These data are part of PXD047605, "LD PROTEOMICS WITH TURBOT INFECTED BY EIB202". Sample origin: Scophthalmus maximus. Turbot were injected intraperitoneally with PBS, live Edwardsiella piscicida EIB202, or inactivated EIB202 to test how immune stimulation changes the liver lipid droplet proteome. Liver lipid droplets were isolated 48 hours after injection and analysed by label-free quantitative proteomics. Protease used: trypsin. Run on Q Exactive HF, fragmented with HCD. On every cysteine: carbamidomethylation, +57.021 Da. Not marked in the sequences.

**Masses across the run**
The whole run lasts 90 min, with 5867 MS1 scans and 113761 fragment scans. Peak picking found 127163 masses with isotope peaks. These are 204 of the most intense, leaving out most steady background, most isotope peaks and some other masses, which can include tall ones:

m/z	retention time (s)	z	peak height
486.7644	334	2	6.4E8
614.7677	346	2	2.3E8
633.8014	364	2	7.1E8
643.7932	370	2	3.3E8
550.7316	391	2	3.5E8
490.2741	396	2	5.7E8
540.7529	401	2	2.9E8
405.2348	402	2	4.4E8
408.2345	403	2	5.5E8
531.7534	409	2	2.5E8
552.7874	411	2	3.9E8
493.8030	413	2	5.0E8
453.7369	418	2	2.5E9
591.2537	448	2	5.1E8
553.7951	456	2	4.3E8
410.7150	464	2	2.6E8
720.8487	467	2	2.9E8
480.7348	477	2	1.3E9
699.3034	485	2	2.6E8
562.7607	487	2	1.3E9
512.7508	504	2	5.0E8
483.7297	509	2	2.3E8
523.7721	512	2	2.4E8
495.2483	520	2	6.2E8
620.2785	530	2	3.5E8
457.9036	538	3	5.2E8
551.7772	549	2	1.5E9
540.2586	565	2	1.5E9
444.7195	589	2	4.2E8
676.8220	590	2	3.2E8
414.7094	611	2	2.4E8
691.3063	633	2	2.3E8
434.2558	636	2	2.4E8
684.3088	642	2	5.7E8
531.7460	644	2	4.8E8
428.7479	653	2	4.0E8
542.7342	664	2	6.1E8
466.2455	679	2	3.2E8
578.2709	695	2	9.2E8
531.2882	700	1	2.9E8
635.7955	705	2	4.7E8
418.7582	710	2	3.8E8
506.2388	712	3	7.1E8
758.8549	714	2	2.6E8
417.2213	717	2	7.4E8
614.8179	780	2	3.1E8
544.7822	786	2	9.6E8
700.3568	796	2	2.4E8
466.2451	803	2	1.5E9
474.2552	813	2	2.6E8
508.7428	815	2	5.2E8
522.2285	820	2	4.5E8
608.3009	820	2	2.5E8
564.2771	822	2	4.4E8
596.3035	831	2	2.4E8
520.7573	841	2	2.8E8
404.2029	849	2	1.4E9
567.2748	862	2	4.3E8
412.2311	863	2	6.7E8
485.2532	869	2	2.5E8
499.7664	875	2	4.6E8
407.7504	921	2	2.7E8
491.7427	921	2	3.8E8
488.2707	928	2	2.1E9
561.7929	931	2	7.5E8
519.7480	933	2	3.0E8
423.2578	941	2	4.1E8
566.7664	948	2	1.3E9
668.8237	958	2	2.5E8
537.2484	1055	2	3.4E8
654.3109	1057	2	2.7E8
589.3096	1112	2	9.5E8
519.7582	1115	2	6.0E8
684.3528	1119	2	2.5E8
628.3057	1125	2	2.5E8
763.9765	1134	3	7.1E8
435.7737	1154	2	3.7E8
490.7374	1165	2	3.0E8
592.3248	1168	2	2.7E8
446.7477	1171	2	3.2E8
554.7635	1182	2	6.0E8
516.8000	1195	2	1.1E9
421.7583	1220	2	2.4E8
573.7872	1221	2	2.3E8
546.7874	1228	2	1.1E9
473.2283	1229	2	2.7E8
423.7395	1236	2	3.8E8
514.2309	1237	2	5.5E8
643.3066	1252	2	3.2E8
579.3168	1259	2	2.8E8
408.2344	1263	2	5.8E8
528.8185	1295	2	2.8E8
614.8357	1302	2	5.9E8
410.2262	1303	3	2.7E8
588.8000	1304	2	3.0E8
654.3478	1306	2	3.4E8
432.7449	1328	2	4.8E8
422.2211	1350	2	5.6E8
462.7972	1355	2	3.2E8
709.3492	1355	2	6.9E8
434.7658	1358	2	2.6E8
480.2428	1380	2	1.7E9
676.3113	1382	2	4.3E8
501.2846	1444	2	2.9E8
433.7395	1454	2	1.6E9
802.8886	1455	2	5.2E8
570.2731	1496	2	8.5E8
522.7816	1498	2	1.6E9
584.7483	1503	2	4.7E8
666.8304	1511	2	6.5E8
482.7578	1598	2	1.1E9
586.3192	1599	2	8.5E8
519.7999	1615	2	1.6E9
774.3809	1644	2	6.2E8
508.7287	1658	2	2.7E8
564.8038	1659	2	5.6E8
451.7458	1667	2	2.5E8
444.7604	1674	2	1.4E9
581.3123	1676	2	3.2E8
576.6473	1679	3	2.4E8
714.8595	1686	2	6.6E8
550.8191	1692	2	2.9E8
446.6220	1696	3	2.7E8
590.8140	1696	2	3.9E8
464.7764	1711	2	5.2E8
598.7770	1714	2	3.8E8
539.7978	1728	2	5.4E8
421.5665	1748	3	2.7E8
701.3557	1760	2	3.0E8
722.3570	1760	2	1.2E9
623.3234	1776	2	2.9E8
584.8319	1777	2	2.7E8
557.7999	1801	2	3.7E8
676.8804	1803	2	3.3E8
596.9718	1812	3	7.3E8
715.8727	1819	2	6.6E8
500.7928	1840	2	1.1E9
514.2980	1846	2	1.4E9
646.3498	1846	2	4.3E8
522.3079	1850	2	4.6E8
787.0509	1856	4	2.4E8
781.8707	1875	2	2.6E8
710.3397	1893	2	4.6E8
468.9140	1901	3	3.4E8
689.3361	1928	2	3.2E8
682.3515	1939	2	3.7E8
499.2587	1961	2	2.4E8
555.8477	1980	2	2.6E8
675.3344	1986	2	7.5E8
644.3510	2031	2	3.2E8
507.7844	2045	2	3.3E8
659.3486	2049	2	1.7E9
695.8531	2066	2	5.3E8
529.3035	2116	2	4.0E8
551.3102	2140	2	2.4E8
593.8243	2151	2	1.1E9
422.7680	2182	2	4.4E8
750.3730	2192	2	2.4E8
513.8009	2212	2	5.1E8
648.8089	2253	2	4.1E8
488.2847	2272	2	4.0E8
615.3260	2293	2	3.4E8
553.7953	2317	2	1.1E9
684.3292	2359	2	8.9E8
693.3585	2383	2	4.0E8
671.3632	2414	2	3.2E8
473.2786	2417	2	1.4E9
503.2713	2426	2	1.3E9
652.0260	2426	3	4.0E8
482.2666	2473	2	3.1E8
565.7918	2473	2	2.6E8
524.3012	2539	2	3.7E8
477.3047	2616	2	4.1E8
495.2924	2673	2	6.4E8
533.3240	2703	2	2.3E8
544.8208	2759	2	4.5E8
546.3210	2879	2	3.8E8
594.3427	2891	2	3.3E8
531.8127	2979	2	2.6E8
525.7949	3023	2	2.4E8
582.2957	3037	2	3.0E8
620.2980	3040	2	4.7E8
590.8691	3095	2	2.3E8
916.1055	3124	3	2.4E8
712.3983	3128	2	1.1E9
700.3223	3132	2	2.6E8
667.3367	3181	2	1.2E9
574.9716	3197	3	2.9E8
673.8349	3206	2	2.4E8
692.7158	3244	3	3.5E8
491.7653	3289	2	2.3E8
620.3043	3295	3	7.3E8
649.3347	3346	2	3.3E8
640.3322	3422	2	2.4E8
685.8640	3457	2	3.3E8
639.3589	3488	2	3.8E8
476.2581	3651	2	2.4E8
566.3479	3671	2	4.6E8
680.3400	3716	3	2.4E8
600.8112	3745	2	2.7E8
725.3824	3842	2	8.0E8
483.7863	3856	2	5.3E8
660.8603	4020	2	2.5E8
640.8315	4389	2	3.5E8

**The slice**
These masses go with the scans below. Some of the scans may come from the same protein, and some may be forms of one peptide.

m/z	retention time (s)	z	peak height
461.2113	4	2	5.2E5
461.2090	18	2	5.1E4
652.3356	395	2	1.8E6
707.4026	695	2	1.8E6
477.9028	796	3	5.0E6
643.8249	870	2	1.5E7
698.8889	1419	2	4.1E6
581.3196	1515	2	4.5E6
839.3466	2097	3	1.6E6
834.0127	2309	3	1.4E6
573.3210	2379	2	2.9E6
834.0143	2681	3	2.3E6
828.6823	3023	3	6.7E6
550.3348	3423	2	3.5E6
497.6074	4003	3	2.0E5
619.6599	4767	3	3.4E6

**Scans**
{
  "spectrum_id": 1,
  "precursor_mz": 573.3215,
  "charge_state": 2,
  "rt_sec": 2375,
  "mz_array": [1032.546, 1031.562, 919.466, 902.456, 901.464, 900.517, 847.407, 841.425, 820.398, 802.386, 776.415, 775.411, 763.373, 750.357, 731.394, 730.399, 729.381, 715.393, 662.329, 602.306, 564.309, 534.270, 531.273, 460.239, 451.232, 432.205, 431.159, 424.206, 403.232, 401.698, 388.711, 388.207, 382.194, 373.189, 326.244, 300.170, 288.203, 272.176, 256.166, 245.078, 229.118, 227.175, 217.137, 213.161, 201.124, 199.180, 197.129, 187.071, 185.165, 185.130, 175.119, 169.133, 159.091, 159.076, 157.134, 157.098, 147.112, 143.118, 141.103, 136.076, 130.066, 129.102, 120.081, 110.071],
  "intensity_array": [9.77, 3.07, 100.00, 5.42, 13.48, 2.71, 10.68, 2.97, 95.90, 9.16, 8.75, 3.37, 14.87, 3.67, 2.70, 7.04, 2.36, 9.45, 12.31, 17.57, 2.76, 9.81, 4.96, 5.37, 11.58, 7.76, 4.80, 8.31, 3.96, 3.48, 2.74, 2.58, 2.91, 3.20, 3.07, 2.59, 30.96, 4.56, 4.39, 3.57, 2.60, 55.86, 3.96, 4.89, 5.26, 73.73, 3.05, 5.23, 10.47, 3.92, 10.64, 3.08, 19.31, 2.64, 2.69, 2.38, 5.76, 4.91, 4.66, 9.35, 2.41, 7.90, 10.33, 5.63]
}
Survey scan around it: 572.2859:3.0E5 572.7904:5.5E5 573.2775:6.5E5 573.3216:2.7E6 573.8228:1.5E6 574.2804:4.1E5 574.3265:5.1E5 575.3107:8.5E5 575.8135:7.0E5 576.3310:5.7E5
Likeliest peptide: LLVGTQMDLR (confidence 99%)
From: Cell division control protein 42 homolog (F2P81_002059, A0A6A4TPQ6)
Explained peaks:
m/z 129.102: int. VG-28
m/z 157.098: int. VG
m/z 159.076: int. GT
m/z 175.119: y1
m/z 185.165: int. LV-28
m/z 199.180: a2
m/z 201.124: int. DL-28
m/z 213.161: int. LV
m/z 227.175: b2
m/z 229.118: int. DL
m/z 288.203: y2
m/z 326.244: b3
m/z 373.189: y6-18(2+)
m/z 382.194: y6(2+)
m/z 401.698: y7-18(2+)
m/z 403.232: y3
m/z 451.232: y8-18(2+)
m/z 460.239: y8(2+)
m/z 534.270: y4
m/z 662.329: y5
m/z 763.373: y6
m/z 802.386: y7-18
m/z 820.398: y7
m/z 901.464: y8-18
m/z 919.466: y8
m/z 1032.546: y9

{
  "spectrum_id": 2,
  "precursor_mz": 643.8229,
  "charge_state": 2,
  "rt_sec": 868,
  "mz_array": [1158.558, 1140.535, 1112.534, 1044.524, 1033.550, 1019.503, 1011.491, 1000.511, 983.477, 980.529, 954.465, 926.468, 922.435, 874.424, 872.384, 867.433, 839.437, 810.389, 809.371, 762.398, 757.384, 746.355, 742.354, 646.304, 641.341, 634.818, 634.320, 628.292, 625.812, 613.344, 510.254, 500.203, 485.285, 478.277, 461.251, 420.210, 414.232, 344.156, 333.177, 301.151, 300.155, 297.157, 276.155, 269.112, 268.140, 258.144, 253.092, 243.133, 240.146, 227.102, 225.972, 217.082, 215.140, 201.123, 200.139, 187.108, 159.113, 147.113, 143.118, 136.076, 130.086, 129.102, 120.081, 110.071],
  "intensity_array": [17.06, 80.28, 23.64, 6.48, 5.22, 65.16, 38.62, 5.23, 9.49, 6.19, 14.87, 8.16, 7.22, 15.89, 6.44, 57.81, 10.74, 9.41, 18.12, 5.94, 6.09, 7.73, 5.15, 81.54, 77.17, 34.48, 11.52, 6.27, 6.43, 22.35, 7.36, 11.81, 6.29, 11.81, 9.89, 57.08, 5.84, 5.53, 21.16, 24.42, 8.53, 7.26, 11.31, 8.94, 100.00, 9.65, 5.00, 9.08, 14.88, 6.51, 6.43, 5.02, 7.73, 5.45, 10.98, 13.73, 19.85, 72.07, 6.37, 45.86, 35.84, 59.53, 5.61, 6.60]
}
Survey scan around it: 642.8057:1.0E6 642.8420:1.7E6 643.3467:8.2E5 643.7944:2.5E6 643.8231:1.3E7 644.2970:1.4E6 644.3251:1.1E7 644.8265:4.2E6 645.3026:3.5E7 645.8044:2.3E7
Likeliest peptide: [Gln->pyro-Glu]-QRPLYPESGEK (confidence 99%)
From: Cell division control protein 42 homolog (F2P81_002059, A0A6A4TPQ6)
Explained peaks:
m/z 129.102: y1-18
m/z 130.086: y1-17
m/z 136.076: Imm-Y
m/z 147.113: y1
m/z 217.082: int. ES
m/z 227.102: int. PE
m/z 240.146: a2
m/z 258.144: y2-18
m/z 268.140: b2
m/z 276.155: y2
m/z 333.177: y3
m/z 420.210: y4
m/z 461.251: b4-17
m/z 478.277: b4
m/z 510.254: y9(2+)
m/z 613.344: a5
m/z 628.292: y6-18
m/z 634.818: precursor-18(2+)
m/z 641.341: b5
m/z 646.304: y6
m/z 809.371: y7
m/z 839.437: a7
m/z 867.433: b7
m/z 926.468: a8
m/z 954.465: b8
m/z 1011.491: b9
m/z 1019.503: y9
m/z 1140.535: b10
Probable second peptide in the scan: IEGIQNM[Oxidation]PNVR, 2+, precursor 643.83. Ions: b2 243.133, b3 300.155, y4 485.285, y7 874.424, y9 1044.524, b10 1112.534

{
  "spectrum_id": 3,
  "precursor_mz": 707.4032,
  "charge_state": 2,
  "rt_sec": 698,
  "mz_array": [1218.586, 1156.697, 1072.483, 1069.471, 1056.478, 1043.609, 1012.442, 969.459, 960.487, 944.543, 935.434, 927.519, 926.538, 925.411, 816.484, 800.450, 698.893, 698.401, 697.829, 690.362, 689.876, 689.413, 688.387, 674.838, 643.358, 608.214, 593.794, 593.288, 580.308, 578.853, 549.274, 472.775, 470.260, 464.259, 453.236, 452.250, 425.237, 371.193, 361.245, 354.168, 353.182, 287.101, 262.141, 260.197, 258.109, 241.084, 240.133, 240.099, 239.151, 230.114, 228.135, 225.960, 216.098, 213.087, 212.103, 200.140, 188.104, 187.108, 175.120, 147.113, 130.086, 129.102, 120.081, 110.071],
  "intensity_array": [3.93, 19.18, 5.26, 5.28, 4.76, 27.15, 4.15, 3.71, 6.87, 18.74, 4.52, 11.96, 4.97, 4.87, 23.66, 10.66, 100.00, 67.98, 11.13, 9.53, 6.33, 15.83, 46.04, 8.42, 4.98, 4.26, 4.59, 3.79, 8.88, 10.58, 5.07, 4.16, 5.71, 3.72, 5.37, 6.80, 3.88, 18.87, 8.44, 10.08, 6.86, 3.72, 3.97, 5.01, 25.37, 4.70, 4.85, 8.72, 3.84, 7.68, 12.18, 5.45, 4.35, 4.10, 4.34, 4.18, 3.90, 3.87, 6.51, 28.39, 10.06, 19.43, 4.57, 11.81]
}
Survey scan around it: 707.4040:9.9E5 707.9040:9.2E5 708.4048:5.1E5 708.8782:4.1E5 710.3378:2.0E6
Likeliest peptide: QEIVQKPTETLK (confidence 99%)
From: Solute carrier family 35 member A3a (slc35a3a, A0A2U9C4X9)
Explained peaks:
m/z 129.102: y1-18
m/z 130.086: y1-17
m/z 147.113: y1
m/z 200.140: int. VQ-28
m/z 228.135: int. VQ
m/z 230.114: a2
m/z 240.099: b2-18
m/z 241.084: b2-17
m/z 258.109: b2
m/z 260.197: y2
m/z 353.182: b3-18
m/z 354.168: b3-17
m/z 361.245: y3
m/z 371.193: b3
m/z 452.250: b4-18
m/z 453.236: b4-17
m/z 464.259: y8-17(2+)
m/z 470.260: b4
m/z 472.775: y8(2+)
m/z 578.853: y10(2+)
m/z 580.308: b5-18
m/z 688.387: y6
m/z 698.401: precursor-18(2+)
m/z 698.893: precursor-17(2+)
m/z 816.484: y7
m/z 926.538: y8-18
m/z 927.519: y8-17
m/z 944.543: y8
m/z 1043.609: y9
m/z 1156.697: y10

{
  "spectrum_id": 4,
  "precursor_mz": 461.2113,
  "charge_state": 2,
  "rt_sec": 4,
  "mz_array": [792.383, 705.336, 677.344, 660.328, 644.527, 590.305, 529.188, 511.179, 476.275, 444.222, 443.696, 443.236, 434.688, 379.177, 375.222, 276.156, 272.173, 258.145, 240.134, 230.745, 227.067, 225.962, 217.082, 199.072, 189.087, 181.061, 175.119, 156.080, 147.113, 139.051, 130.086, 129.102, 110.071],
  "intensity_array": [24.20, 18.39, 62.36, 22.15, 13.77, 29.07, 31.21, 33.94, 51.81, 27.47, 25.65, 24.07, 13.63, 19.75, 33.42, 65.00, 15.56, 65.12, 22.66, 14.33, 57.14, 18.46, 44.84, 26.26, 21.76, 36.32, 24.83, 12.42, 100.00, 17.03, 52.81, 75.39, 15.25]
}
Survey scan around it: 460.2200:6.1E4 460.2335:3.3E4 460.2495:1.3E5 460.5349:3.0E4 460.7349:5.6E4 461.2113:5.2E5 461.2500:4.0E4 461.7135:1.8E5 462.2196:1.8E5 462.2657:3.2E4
Likeliest peptide: EDSNTVEK (confidence 99%)
From: Cell division control protein 42 homolog (F2P81_002059, A0A6A4TPQ6)
Explained peaks:
m/z 129.102: y1-18
m/z 130.086: y1-17
m/z 147.113: y1
m/z 217.082: a2
m/z 227.067: b2-18
m/z 258.145: y2-18
m/z 276.156: y2
m/z 375.222: y3
m/z 476.275: y4
m/z 529.188: b5-18
m/z 590.305: y5
m/z 660.328: y6-17
m/z 677.344: y6
m/z 792.383: y7

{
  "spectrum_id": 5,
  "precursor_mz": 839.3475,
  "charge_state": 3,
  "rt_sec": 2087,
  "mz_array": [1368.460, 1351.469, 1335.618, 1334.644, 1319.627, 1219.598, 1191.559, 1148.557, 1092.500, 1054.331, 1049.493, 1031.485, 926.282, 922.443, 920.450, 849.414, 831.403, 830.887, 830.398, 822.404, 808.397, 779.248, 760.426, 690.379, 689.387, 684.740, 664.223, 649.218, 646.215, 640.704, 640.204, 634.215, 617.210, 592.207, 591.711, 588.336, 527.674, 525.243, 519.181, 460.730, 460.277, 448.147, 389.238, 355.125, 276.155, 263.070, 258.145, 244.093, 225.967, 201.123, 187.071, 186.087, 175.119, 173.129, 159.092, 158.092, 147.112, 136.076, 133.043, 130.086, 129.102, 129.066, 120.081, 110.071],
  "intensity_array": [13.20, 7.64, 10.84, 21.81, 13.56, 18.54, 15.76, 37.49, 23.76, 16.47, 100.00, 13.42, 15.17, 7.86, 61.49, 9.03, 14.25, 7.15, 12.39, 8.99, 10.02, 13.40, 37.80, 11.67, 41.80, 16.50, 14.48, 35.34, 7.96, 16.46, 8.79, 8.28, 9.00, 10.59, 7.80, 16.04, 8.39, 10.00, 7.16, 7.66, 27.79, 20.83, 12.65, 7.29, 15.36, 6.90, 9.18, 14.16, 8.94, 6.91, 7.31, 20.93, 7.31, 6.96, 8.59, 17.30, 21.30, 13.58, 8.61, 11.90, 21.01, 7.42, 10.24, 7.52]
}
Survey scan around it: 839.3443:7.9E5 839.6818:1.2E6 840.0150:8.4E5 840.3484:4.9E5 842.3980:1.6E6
Likeliest peptide: NADM[Oxidation]SEDM[Oxidation]QQDAVECATQALEK (confidence 99%)
From: Dynein light chain (F2P81_014160, A0A6A4SSP8)
Explained peaks:
m/z 129.102: y1-18
m/z 130.086: y1-17
m/z 133.043: Imm-C(cam)
m/z 147.112: y1
m/z 158.092: a2
m/z 186.087: b2
m/z 187.071: int. AD
m/z 244.093: int. QD
m/z 258.145: y2-18
m/z 263.070: int. DM[Oxidation]
m/z 276.155: y2
m/z 389.238: y3
m/z 448.147: b4
m/z 460.277: y4
m/z 460.730: y8(2+)
m/z 525.243: y9(2+)
m/z 588.336: y5
m/z 646.215: b6-18
m/z 664.223: b6
m/z 689.387: y6
m/z 760.426: y7
m/z 779.248: b7
m/z 920.450: y8
m/z 926.282: b8
m/z 1031.485: y9-18
m/z 1049.493: y9
m/z 1054.331: b9
m/z 1148.557: y10
m/z 1219.598: y11
m/z 1334.644: y12
m/z 1368.460: b12

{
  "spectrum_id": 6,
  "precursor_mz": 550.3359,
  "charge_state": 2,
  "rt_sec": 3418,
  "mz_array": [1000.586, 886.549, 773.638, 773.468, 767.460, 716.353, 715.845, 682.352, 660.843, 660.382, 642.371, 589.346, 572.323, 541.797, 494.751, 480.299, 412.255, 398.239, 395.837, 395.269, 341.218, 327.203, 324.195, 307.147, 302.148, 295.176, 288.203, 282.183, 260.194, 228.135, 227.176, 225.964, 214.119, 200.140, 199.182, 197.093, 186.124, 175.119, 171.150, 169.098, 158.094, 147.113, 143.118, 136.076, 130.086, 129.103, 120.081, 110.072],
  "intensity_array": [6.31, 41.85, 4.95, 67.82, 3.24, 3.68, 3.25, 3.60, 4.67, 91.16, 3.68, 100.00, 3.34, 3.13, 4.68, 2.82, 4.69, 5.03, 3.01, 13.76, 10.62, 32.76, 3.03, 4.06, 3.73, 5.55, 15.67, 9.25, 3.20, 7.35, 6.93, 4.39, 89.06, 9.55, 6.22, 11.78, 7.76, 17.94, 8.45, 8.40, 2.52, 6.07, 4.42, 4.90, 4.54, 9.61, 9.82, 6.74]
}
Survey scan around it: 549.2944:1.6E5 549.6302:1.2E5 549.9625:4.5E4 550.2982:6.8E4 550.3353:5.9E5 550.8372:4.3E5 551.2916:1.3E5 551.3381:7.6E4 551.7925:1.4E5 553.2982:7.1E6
Likeliest peptide: VNLLAPGFIR (confidence 99%)
From: 3-ketoacyl-[acyl-carrier-protein] reductase beta subunit (CBR4, A0A8D3AP26)
Explained peaks:
m/z 120.081: Imm-F
m/z 158.094: y1-17
m/z 169.098: int. AP
m/z 175.119: y1
m/z 186.124: a2
m/z 197.093: b2-17
m/z 199.182: int. LL-28
m/z 200.140: int. NL-28
m/z 214.119: b2
m/z 227.176: int. LL
m/z 228.135: int. NL
m/z 282.183: int. LAP
m/z 288.203: y2
m/z 295.176: y5(2+)
m/z 302.148: int. PGF
m/z 327.203: b3
m/z 341.218: int. NLL
m/z 412.255: int. NLLA
m/z 572.323: y5-17
m/z 589.346: y5
m/z 660.382: y6
m/z 773.468: y7
m/z 886.549: y8
m/z 1000.586: y9

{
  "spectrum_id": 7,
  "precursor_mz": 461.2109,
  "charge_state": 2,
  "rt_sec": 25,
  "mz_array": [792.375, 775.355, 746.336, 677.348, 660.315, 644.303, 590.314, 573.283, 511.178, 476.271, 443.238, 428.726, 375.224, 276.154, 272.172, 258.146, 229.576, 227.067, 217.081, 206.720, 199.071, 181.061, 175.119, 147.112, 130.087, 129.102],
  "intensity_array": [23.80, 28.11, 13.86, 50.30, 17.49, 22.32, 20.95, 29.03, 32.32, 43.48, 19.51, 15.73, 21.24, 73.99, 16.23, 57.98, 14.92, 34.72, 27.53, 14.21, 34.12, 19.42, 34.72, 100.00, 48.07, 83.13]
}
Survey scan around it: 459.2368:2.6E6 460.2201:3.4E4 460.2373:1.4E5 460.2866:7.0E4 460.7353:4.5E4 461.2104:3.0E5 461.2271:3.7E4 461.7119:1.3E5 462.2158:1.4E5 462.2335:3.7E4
The same precursor as scan 4 and at about the same time. The peaks in common include scan 4's y1, y2, y3, y4, y5, y6 and y7.
Likeliest peptide: EDSNTVEK (confidence 99%)
From: Cell division control protein 42 homolog (F2P81_002059, A0A6A4TPQ6)
Explained peaks:
m/z 129.102: y1-18
m/z 130.087: y1-17
m/z 147.112: y1
m/z 217.081: a2
m/z 227.067: b2-18
m/z 258.146: y2-18
m/z 276.154: y2
m/z 375.224: y3
m/z 476.271: y4
m/z 573.283: y5-17
m/z 590.314: y5
m/z 660.315: y6-17
m/z 677.348: y6
m/z 775.355: y7-17
m/z 792.375: y7

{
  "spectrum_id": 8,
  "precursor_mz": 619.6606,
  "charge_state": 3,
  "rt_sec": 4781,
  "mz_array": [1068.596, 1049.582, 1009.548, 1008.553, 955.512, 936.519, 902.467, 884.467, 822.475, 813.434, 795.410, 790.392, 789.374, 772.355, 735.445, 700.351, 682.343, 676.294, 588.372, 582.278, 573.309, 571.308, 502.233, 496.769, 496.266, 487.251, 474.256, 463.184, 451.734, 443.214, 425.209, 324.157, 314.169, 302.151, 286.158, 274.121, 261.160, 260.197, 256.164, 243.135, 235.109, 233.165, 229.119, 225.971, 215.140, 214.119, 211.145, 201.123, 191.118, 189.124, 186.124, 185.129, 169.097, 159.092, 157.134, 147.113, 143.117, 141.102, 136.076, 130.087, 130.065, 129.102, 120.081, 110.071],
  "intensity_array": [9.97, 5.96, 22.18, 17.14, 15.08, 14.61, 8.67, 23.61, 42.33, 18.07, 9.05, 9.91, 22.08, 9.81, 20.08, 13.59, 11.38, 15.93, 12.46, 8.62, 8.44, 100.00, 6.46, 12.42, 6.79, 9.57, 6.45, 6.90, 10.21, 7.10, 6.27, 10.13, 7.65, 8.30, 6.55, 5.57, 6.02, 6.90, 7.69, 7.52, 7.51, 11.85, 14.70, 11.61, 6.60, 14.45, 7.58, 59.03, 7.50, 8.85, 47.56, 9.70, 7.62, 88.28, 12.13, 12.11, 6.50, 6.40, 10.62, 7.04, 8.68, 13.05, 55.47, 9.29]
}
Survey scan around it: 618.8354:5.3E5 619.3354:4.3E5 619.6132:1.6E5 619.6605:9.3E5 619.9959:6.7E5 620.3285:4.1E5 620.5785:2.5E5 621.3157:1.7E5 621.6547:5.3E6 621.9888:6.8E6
Likeliest peptide: NVFDEAILAALEPPETK (confidence 99%)
From: Cell division control protein 42 homolog (F2P81_002059, A0A6A4TPQ6)
Explained peaks:
m/z 120.081: Imm-F
m/z 129.102: y1-18
m/z 130.087: y1-17
m/z 147.113: y1
m/z 157.134: int. AI-28
m/z 185.129: int. AI
m/z 186.124: a2
m/z 214.119: b2
m/z 215.140: int. LE-28
m/z 229.119: y4-17(2+)
m/z 243.135: int. LE
m/z 256.164: int. LAA
m/z 286.158: y5(2+)
m/z 314.169: int. EAI
m/z 324.157: int. EPP
m/z 463.184: int. FDEA
m/z 474.256: y4
m/z 571.308: y5
m/z 676.294: b6
m/z 682.343: y6-18
m/z 700.351: y6
m/z 772.355: b7-17
m/z 789.374: b7
m/z 813.434: y7
m/z 884.467: y8
m/z 902.467: b8
m/z 955.512: y9
m/z 1068.596: y10
Probable second peptide in the scan: DLWSFVQTLK, 2+, precursor 618.83. Ions: y2 260.197, b4 502.233, y5 588.372, y6 735.445, y7 822.475, y8 1008.553

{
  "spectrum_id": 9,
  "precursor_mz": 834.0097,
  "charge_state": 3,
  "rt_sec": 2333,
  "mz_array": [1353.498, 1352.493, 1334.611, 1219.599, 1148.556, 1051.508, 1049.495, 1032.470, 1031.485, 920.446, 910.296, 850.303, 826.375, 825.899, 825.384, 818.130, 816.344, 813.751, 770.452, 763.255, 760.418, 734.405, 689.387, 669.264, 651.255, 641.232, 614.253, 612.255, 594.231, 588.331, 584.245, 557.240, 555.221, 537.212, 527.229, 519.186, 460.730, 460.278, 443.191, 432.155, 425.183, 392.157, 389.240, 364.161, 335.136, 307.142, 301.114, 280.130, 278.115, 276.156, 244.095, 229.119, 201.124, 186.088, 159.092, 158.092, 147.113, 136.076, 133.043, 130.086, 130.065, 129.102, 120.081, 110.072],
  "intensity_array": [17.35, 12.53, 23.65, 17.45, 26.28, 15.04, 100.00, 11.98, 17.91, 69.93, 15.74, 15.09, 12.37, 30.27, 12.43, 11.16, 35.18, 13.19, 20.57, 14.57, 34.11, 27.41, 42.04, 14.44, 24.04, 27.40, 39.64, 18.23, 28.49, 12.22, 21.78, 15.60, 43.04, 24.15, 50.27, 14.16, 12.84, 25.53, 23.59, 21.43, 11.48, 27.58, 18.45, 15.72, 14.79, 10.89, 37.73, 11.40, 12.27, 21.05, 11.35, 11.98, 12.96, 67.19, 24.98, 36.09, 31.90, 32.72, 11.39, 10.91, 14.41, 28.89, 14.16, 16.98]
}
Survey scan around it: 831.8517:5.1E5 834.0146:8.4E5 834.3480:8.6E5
Against scan 5, the neutral mass is about 16.01 Da lighter. The peaks in common include scan 5's y5, y6, y7, y8, y8(2+), y9, y10 and y11.
Likeliest peptide: NADMSEDM[Oxidation]QQDAVECATQALEK (confidence 90%)
From: Dynein light chain (F2P81_014160, A0A6A4SSP8)
Explained peaks:
m/z 129.102: y1-18
m/z 130.086: y1-17
m/z 133.043: Imm-C(cam)
m/z 147.113: y1
m/z 158.092: a2
m/z 186.088: b2
m/z 201.124: int. VE-28
m/z 229.119: int. VE
m/z 244.095: int. QD
m/z 276.156: y2
m/z 301.114: b3
m/z 389.240: y3
m/z 432.155: b4
m/z 443.191: int. QQDA
m/z 460.278: y4
m/z 460.730: y8(2+)
m/z 519.186: b5
m/z 588.331: y5
m/z 689.387: y6
m/z 760.418: y7
m/z 763.255: b7
m/z 910.296: b8
m/z 920.446: y8
m/z 1031.485: y9-18
m/z 1032.470: y9-17
m/z 1049.495: y9
m/z 1148.556: y10
m/z 1219.599: y11
m/z 1334.611: y12

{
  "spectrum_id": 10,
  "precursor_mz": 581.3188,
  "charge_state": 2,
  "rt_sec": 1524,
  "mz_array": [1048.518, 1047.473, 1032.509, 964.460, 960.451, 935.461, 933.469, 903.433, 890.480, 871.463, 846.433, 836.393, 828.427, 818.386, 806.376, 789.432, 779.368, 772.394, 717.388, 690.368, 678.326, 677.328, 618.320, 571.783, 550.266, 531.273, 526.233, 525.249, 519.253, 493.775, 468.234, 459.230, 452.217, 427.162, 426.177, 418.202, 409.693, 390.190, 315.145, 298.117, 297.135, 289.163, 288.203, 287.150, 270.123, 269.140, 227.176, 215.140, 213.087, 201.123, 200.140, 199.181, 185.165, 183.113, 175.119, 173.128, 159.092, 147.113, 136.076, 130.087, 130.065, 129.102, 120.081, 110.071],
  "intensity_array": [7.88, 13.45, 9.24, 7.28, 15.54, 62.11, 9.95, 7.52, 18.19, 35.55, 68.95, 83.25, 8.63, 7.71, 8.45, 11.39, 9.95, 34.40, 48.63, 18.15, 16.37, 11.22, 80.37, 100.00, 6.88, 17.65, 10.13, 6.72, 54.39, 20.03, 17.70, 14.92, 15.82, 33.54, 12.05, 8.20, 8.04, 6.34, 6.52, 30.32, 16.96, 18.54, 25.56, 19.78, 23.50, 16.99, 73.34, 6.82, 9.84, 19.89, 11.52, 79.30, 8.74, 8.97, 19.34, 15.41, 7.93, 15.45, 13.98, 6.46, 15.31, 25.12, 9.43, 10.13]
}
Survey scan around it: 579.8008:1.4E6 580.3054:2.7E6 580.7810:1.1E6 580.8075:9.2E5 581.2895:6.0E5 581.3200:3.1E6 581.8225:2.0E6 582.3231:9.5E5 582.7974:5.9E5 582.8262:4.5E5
Relative to scan 1, this peptide measures about 15.99 Da heavier. Shared peaks include scan 1's b2, y1 and y2. Moved by the same mass, divided by the ion's charge: that scan's y4 to 550.266, y5 to 678.326, y6 to 779.368, y6(2+) to 390.190, y7 to 836.393.
Likeliest peptide: LLVGTQM[Oxidation]DLR (confidence 99%)
From: Cell division control protein 42 homolog (F2P81_002059, A0A6A4TPQ6)
Explained peaks:
m/z 175.119: y1
m/z 199.181: a2
m/z 227.176: b2
m/z 288.203: y2
m/z 390.190: y6(2+)
m/z 409.693: y7-18(2+)
m/z 459.230: y8-18(2+)
m/z 468.234: y8(2+)
m/z 550.266: y4
m/z 678.326: y5
m/z 772.394: y7-64
m/z 779.368: y6
m/z 818.386: y7-18
m/z 836.393: y7
m/z 871.463: y8-64
m/z 935.461: y8

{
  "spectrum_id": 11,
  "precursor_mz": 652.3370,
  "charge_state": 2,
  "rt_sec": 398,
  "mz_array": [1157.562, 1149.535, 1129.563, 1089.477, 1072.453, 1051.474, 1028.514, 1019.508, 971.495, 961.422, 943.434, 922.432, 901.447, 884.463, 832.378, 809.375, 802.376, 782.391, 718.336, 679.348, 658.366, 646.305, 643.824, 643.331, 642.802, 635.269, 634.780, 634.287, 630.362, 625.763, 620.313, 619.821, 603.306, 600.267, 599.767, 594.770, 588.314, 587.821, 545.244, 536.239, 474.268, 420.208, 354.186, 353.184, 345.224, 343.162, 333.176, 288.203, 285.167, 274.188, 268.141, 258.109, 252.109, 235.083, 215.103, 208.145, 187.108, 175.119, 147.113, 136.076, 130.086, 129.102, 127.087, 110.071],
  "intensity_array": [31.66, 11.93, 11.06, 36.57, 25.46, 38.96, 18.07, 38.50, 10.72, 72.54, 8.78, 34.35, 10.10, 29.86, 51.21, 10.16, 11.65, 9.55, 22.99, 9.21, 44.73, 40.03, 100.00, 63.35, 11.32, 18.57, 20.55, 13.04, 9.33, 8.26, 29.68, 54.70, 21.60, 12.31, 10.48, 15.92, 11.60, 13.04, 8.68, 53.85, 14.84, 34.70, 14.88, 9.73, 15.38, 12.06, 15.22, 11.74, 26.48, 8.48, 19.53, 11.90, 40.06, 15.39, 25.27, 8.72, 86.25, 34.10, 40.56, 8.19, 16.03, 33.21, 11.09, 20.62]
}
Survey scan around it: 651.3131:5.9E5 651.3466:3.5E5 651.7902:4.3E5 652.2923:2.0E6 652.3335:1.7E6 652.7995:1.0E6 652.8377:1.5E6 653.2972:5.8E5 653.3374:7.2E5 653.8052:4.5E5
Compared with scan 2, this peptide measures about 17.03 Da heavier. Shared peaks include that scan's y1, y3, y4, y6, y7 and y9. Moved by the same mass: that scan's b2 to 285.167, b5 to 658.366, b7 to 884.463, b8 to 971.495, b9 to 1028.514.
Likeliest peptide: QRPLYPESGEK (confidence 99%)
From: Cell division control protein 42 homolog (F2P81_002059, A0A6A4TPQ6)
Explained peaks:
m/z 129.102: y1-18
m/z 130.086: y1-17
m/z 136.076: Imm-Y
m/z 147.113: y1
m/z 268.141: b2-17
m/z 285.167: b2
m/z 333.176: y3
m/z 420.208: y4
m/z 588.314: y10(2+)
m/z 643.331: precursor-18(2+)
m/z 643.824: precursor-17(2+)
m/z 646.305: y6
m/z 658.366: b5
m/z 809.375: y7
m/z 884.463: b7
m/z 971.495: b8
m/z 1019.508: y9
m/z 1028.514: b9
m/z 1129.563: a10
m/z 1157.562: b10
Probable second peptide in the scan: DVQENDEEAVR, 2+, precursor 652.29. Ions: y1 175.119, b2 215.103, y2 274.188, b3 343.162, y3 345.224, y4 474.268, y5 603.306, y6 718.336, y7 832.378, y8 961.422, y9 1089.477

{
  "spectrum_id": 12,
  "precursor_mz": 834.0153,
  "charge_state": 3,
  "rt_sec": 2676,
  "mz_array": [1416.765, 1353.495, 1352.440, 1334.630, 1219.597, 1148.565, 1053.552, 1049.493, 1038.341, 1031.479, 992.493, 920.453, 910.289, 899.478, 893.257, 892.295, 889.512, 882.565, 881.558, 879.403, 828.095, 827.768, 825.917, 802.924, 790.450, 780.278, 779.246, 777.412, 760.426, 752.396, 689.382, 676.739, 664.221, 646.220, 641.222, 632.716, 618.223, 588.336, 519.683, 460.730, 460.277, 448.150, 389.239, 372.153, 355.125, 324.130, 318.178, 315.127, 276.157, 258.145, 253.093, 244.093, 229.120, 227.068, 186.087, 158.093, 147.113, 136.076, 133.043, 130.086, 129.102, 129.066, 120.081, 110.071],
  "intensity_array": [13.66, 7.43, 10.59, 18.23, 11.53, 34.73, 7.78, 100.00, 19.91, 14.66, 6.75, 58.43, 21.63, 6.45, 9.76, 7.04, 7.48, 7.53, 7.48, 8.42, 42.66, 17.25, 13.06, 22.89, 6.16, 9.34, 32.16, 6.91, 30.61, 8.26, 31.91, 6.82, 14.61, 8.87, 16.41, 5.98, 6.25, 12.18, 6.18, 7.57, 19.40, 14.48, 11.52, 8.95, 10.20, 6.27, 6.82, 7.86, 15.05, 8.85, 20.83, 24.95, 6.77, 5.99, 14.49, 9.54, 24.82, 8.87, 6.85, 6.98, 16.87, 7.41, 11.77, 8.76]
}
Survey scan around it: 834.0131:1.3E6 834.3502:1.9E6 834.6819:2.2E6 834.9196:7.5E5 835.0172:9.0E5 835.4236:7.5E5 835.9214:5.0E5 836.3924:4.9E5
The same precursor as scan 9, but 6 min later. A modification may sit on another residue here, which would move the fragments between the two sites. The peaks in common include scan 9's y6, y7, y8, y8(2+), y9, y10, y11 and y12.
Likeliest peptide: NADM[Oxidation]SEDMQQDAVECATQALEK (confidence 99%)
From: Dynein light chain (F2P81_014160, A0A6A4SSP8)
Explained peaks:
m/z 129.102: y1-18
m/z 130.086: y1-17
m/z 133.043: Imm-C(cam)
m/z 147.113: y1
m/z 158.093: a2
m/z 186.087: b2
m/z 229.120: int. VE
m/z 244.093: int. QD
m/z 258.145: y2-18
m/z 276.157: y2
m/z 315.127: int. QDA
m/z 372.153: int. QQD
m/z 389.239: y3
m/z 448.150: b4
m/z 460.277: y4
m/z 460.730: y8(2+)
m/z 588.336: y5
m/z 646.220: b6-18
m/z 664.221: b6
m/z 689.382: y6
m/z 760.426: y7
m/z 779.246: b7
m/z 892.295: b8-18
m/z 893.257: b8-17
m/z 910.289: b8
m/z 920.453: y8
m/z 1031.479: y9-18
m/z 1038.341: b9
m/z 1049.493: y9
m/z 1148.565: y10
m/z 1219.597: y11
m/z 1334.630: y12
Probable second peptide in the scan: DHADNNIVIM[Oxidation]LVGNK, 2+, precursor 834.92. Ions: b2 253.093, y3 318.178, b3 324.130, y7 790.450, y8 889.512

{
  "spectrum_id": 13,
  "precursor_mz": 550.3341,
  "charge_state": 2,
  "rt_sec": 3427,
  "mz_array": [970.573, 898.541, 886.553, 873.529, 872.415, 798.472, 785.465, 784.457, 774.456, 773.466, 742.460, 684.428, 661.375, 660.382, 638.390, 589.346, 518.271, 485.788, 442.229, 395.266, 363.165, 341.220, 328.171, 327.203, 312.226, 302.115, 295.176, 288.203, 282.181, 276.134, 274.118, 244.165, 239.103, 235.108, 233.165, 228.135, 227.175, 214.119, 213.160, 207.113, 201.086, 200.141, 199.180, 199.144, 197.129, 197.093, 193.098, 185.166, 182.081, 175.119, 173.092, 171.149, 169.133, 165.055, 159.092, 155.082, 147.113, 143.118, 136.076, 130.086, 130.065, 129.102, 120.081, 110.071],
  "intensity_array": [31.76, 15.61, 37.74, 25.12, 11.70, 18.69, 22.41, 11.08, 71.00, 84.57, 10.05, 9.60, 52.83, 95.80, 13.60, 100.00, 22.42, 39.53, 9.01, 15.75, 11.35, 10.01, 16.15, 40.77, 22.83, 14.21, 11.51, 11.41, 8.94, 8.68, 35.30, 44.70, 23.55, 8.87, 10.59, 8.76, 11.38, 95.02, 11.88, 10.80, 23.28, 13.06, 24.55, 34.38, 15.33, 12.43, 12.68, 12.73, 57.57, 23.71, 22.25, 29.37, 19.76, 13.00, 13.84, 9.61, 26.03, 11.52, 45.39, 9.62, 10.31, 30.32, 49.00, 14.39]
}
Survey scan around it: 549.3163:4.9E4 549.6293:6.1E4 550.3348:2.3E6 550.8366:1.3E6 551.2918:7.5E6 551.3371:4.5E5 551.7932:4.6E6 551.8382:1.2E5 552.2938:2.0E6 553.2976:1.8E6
Same precursor as scan 6 and at about the same time. Recurring here: that scan's b3, y1, y2, y5, y5(2+), y6, y7 and y8.
Likeliest peptide: VNLLAPGFIR (confidence 99%)
From: 3-ketoacyl-[acyl-carrier-protein] reductase beta subunit (CBR4, A0A8D3AP26)
Explained peaks:
m/z 120.081: Imm-F
m/z 175.119: y1
m/z 197.093: b2-17
m/z 214.119: b2
m/z 282.181: int. LAP
m/z 288.203: y2
m/z 295.176: y5(2+)
m/z 327.203: b3
m/z 341.220: int. NLL
m/z 395.266: int. LLAP
m/z 589.346: y5
m/z 660.382: y6
m/z 773.466: y7
m/z 886.553: y8

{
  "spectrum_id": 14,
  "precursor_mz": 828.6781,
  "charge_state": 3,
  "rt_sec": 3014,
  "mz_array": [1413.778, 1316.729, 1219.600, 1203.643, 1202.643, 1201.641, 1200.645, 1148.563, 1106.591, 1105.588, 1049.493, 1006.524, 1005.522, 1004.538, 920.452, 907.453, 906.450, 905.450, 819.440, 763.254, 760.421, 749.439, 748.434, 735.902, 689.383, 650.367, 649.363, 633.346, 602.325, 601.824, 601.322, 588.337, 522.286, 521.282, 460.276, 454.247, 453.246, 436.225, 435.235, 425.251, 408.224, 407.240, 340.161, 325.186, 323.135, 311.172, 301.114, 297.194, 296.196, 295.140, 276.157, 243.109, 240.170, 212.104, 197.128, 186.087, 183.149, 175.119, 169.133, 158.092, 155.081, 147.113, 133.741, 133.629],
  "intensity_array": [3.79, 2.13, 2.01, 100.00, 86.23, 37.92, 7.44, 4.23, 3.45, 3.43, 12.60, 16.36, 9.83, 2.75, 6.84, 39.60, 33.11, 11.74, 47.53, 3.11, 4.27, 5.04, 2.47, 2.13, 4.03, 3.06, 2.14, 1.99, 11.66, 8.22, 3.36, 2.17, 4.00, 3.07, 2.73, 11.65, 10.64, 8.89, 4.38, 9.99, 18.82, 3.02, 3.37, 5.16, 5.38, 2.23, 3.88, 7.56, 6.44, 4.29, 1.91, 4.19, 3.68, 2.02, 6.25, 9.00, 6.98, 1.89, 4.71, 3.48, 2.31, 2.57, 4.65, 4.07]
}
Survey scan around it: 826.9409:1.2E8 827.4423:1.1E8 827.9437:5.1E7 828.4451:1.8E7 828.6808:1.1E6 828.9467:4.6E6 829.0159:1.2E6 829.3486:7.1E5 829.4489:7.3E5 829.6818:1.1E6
Against scan 9, this peptide measures about 15.99 Da lighter. Shared peaks include scan 9's y4, y5, y6, y7, y8, y9, y10 and y11.
Likeliest peptide: NADMSEDMQQDAVECATQALEK (confidence 90%)
From: Dynein light chain (F2P81_014160, A0A6A4SSP8)
Explained peaks:
m/z 147.113: y1
m/z 158.092: a2
m/z 186.087: b2
m/z 276.157: y2
m/z 301.114: b3
m/z 460.276: y4
m/z 588.337: y5
m/z 689.383: y6
m/z 760.421: y7
m/z 763.254: b7
m/z 920.452: y8
m/z 1049.493: y9
m/z 1148.563: y10
m/z 1219.600: y11

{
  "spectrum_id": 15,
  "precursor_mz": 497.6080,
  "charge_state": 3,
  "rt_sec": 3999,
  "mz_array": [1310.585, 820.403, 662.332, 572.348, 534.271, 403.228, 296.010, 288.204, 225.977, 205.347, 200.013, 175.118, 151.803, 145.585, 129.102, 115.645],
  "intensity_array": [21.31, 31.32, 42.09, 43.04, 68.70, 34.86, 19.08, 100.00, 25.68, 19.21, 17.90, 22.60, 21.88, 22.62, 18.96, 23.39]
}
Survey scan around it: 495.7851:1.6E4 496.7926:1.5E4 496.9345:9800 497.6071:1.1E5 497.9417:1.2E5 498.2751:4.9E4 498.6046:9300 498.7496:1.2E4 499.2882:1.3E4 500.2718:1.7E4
Relative to scan 1, this peptide measures about 345.17 Da heavier. Recurring here: that scan's y1, y2, y3, y4, y5 and y7. Moved by the same mass: that scan's b2 to 572.348 (b5 here).
Likeliest peptide: TPFLLVGTQMDLR (confidence 99%)
From: Cell division control protein 42 homolog (F2P81_002059, A0A6A4TPQ6)
Explained peaks:
m/z 175.118: y1
m/z 288.204: y2
m/z 403.228: y3
m/z 534.271: y4
m/z 572.348: b5
m/z 662.332: y5
m/z 820.403: y7

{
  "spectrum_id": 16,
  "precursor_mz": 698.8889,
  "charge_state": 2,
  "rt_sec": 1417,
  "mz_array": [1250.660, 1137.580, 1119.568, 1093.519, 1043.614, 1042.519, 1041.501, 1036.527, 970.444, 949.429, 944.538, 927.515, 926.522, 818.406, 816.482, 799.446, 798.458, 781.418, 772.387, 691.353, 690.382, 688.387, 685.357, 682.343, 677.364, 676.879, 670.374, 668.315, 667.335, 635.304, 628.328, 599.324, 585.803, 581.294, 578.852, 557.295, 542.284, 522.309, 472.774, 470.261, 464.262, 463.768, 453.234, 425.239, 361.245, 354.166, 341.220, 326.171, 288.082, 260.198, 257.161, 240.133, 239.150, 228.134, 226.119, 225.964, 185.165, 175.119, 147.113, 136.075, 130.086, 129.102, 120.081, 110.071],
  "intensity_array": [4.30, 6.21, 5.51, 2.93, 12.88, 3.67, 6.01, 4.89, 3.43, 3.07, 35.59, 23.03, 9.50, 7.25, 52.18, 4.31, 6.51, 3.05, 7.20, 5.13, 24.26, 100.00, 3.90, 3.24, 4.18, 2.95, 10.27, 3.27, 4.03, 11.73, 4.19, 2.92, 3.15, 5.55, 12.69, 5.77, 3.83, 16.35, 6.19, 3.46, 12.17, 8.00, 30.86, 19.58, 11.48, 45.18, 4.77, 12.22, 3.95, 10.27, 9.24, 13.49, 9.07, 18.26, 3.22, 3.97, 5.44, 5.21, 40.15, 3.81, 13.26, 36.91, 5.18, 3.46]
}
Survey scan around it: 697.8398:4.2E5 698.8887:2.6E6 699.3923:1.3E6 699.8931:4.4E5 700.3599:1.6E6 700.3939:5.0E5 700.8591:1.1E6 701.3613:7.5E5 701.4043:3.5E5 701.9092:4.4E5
Relative to scan 3, this peptide measures about 17.03 Da lighter. Shared peaks include that scan's y2, y3, y6, y7, y8, y8(2+), y9 and y10(2+). Shifted by that mass: that scan's b3 to 354.166, b4 to 453.234.
Likeliest peptide: [Gln->pyro-Glu]-QEIVQKPTETLK (confidence 99%)
From: Solute carrier family 35 member A3a (slc35a3a, A0A2U9C4X9)
Explained peaks:
m/z 129.102: y1-18
m/z 130.086: y1-17
m/z 147.113: y1
m/z 228.134: int. VQ
m/z 257.161: int. QK
m/z 260.198: y2
m/z 326.171: a3
m/z 341.220: int. IVQ
m/z 354.166: b3
m/z 361.245: y3
m/z 425.239: a4
m/z 453.234: b4
m/z 463.768: y8-18(2+)
m/z 464.262: y8-17(2+)
m/z 470.261: int. EIVQ
m/z 472.774: y8(2+)
m/z 522.309: y9(2+)
m/z 542.284: int. PTETL
m/z 578.852: y10(2+)
m/z 581.294: b5
m/z 670.374: y6-18
m/z 688.387: y6
m/z 690.382: precursor-17(2+)
m/z 816.482: y7
m/z 926.522: y8-18
m/z 927.515: y8-17
m/z 944.538: y8
m/z 1036.527: b9
m/z 1043.614: y9
m/z 1119.568: b10-18
m/z 1137.580: b10
m/z 1250.660: b11

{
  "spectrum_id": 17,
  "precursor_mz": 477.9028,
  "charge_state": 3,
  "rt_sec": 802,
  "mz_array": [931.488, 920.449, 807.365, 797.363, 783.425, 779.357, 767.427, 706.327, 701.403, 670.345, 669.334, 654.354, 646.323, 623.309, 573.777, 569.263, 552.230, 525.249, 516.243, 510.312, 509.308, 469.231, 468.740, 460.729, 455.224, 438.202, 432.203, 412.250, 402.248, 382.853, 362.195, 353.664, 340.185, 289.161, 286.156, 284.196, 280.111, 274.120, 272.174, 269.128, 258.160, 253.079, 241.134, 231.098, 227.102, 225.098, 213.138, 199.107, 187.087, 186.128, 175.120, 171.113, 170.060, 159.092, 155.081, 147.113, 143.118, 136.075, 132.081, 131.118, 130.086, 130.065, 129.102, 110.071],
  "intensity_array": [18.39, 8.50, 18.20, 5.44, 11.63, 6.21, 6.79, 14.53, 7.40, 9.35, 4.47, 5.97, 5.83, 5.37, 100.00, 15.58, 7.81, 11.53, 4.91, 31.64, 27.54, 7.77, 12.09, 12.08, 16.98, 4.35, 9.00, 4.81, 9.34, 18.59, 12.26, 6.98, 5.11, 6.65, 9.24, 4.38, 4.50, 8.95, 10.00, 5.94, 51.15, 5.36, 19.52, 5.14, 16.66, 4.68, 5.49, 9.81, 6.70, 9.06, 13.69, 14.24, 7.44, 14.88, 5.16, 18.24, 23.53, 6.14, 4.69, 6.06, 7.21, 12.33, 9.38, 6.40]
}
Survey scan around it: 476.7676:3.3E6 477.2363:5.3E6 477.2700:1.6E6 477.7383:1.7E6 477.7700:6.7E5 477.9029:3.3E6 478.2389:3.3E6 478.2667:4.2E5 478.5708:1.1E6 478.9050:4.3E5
Likeliest peptide: WVPEITHHCPR (confidence 99%)
From: Cell division control protein 42 homolog (F2P81_002059, A0A6A4TPQ6)
Explained peaks:
m/z 110.071: Imm-H
m/z 159.092: Imm-W
m/z 175.120: y1
m/z 199.107: int. PE-28
m/z 227.102: int. PE
m/z 258.160: a2
m/z 272.174: y2
m/z 286.156: b2
m/z 340.185: int. PEI
m/z 353.664: y5(2+)
m/z 382.853: y9(3+)
m/z 432.203: y3
m/z 460.729: y7(2+)
m/z 516.243: y8-18(2+)
m/z 525.249: y8(2+)
m/z 552.230: y4-17
m/z 569.263: y4
m/z 573.777: y9(2+)
m/z 623.309: y10(2+)
m/z 706.327: y5
m/z 807.365: y6
m/z 920.449: y7

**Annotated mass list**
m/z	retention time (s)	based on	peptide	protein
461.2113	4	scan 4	EDSNTVEK	Cell division control protein 42 homolog (A0A6A4TPQ6)
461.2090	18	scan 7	EDSNTVEK	Cell division control protein 42 homolog (A0A6A4TPQ6)
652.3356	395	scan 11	QRPLYPESGEK	Cell division control protein 42 homolog (A0A6A4TPQ6)
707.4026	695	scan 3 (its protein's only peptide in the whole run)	QEIVQKPTETLK	slc35a3a (rests on one peptide)
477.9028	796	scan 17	WVPEITHHCPR	Cell division control protein 42 homolog (A0A6A4TPQ6)
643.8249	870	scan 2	[Gln->pyro-Glu]-QRPLYPESGEK	Cell division control protein 42 homolog (A0A6A4TPQ6)
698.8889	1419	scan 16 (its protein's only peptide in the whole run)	[Gln->pyro-Glu]-QEIVQKPTETLK	slc35a3a (rests on one peptide)
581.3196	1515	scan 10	LLVGTQM[Oxidation]DLR	Cell division control protein 42 homolog (A0A6A4TPQ6)
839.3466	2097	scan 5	NADM[Oxidation]SEDM[Oxidation]QQDAVECATQALEK	Dynein light chain (A0A6A4SSP8)
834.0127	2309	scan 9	NADMSEDM[Oxidation]QQDAVECATQALEK	Dynein light chain (A0A6A4SSP8)
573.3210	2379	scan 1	LLVGTQMDLR	Cell division control protein 42 homolog (A0A6A4TPQ6)
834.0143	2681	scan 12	NADM[Oxidation]SEDMQQDAVECATQALEK	Dynein light chain (A0A6A4SSP8)
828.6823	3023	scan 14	NADMSEDMQQDAVECATQALEK	Dynein light chain (A0A6A4SSP8)
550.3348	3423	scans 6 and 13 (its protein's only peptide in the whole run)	VNLLAPGFIR	CBR4 (rests on one peptide)
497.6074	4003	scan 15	TPFLLVGTQMDLR	Cell division control protein 42 homolog (A0A6A4TPQ6)
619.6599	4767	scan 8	NVFDEAILAALEPPETK	Cell division control protein 42 homolog (A0A6A4TPQ6)

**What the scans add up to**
- Scans 1, 2, 4, 7, 8, 10, 11, 15 and 17: 6 peptides of Cell division control protein 42 homolog (F2P81_002059, A0A6A4TPQ6). These scans cover residues 178-209, 215-225 and 248-264 of its 272 residues.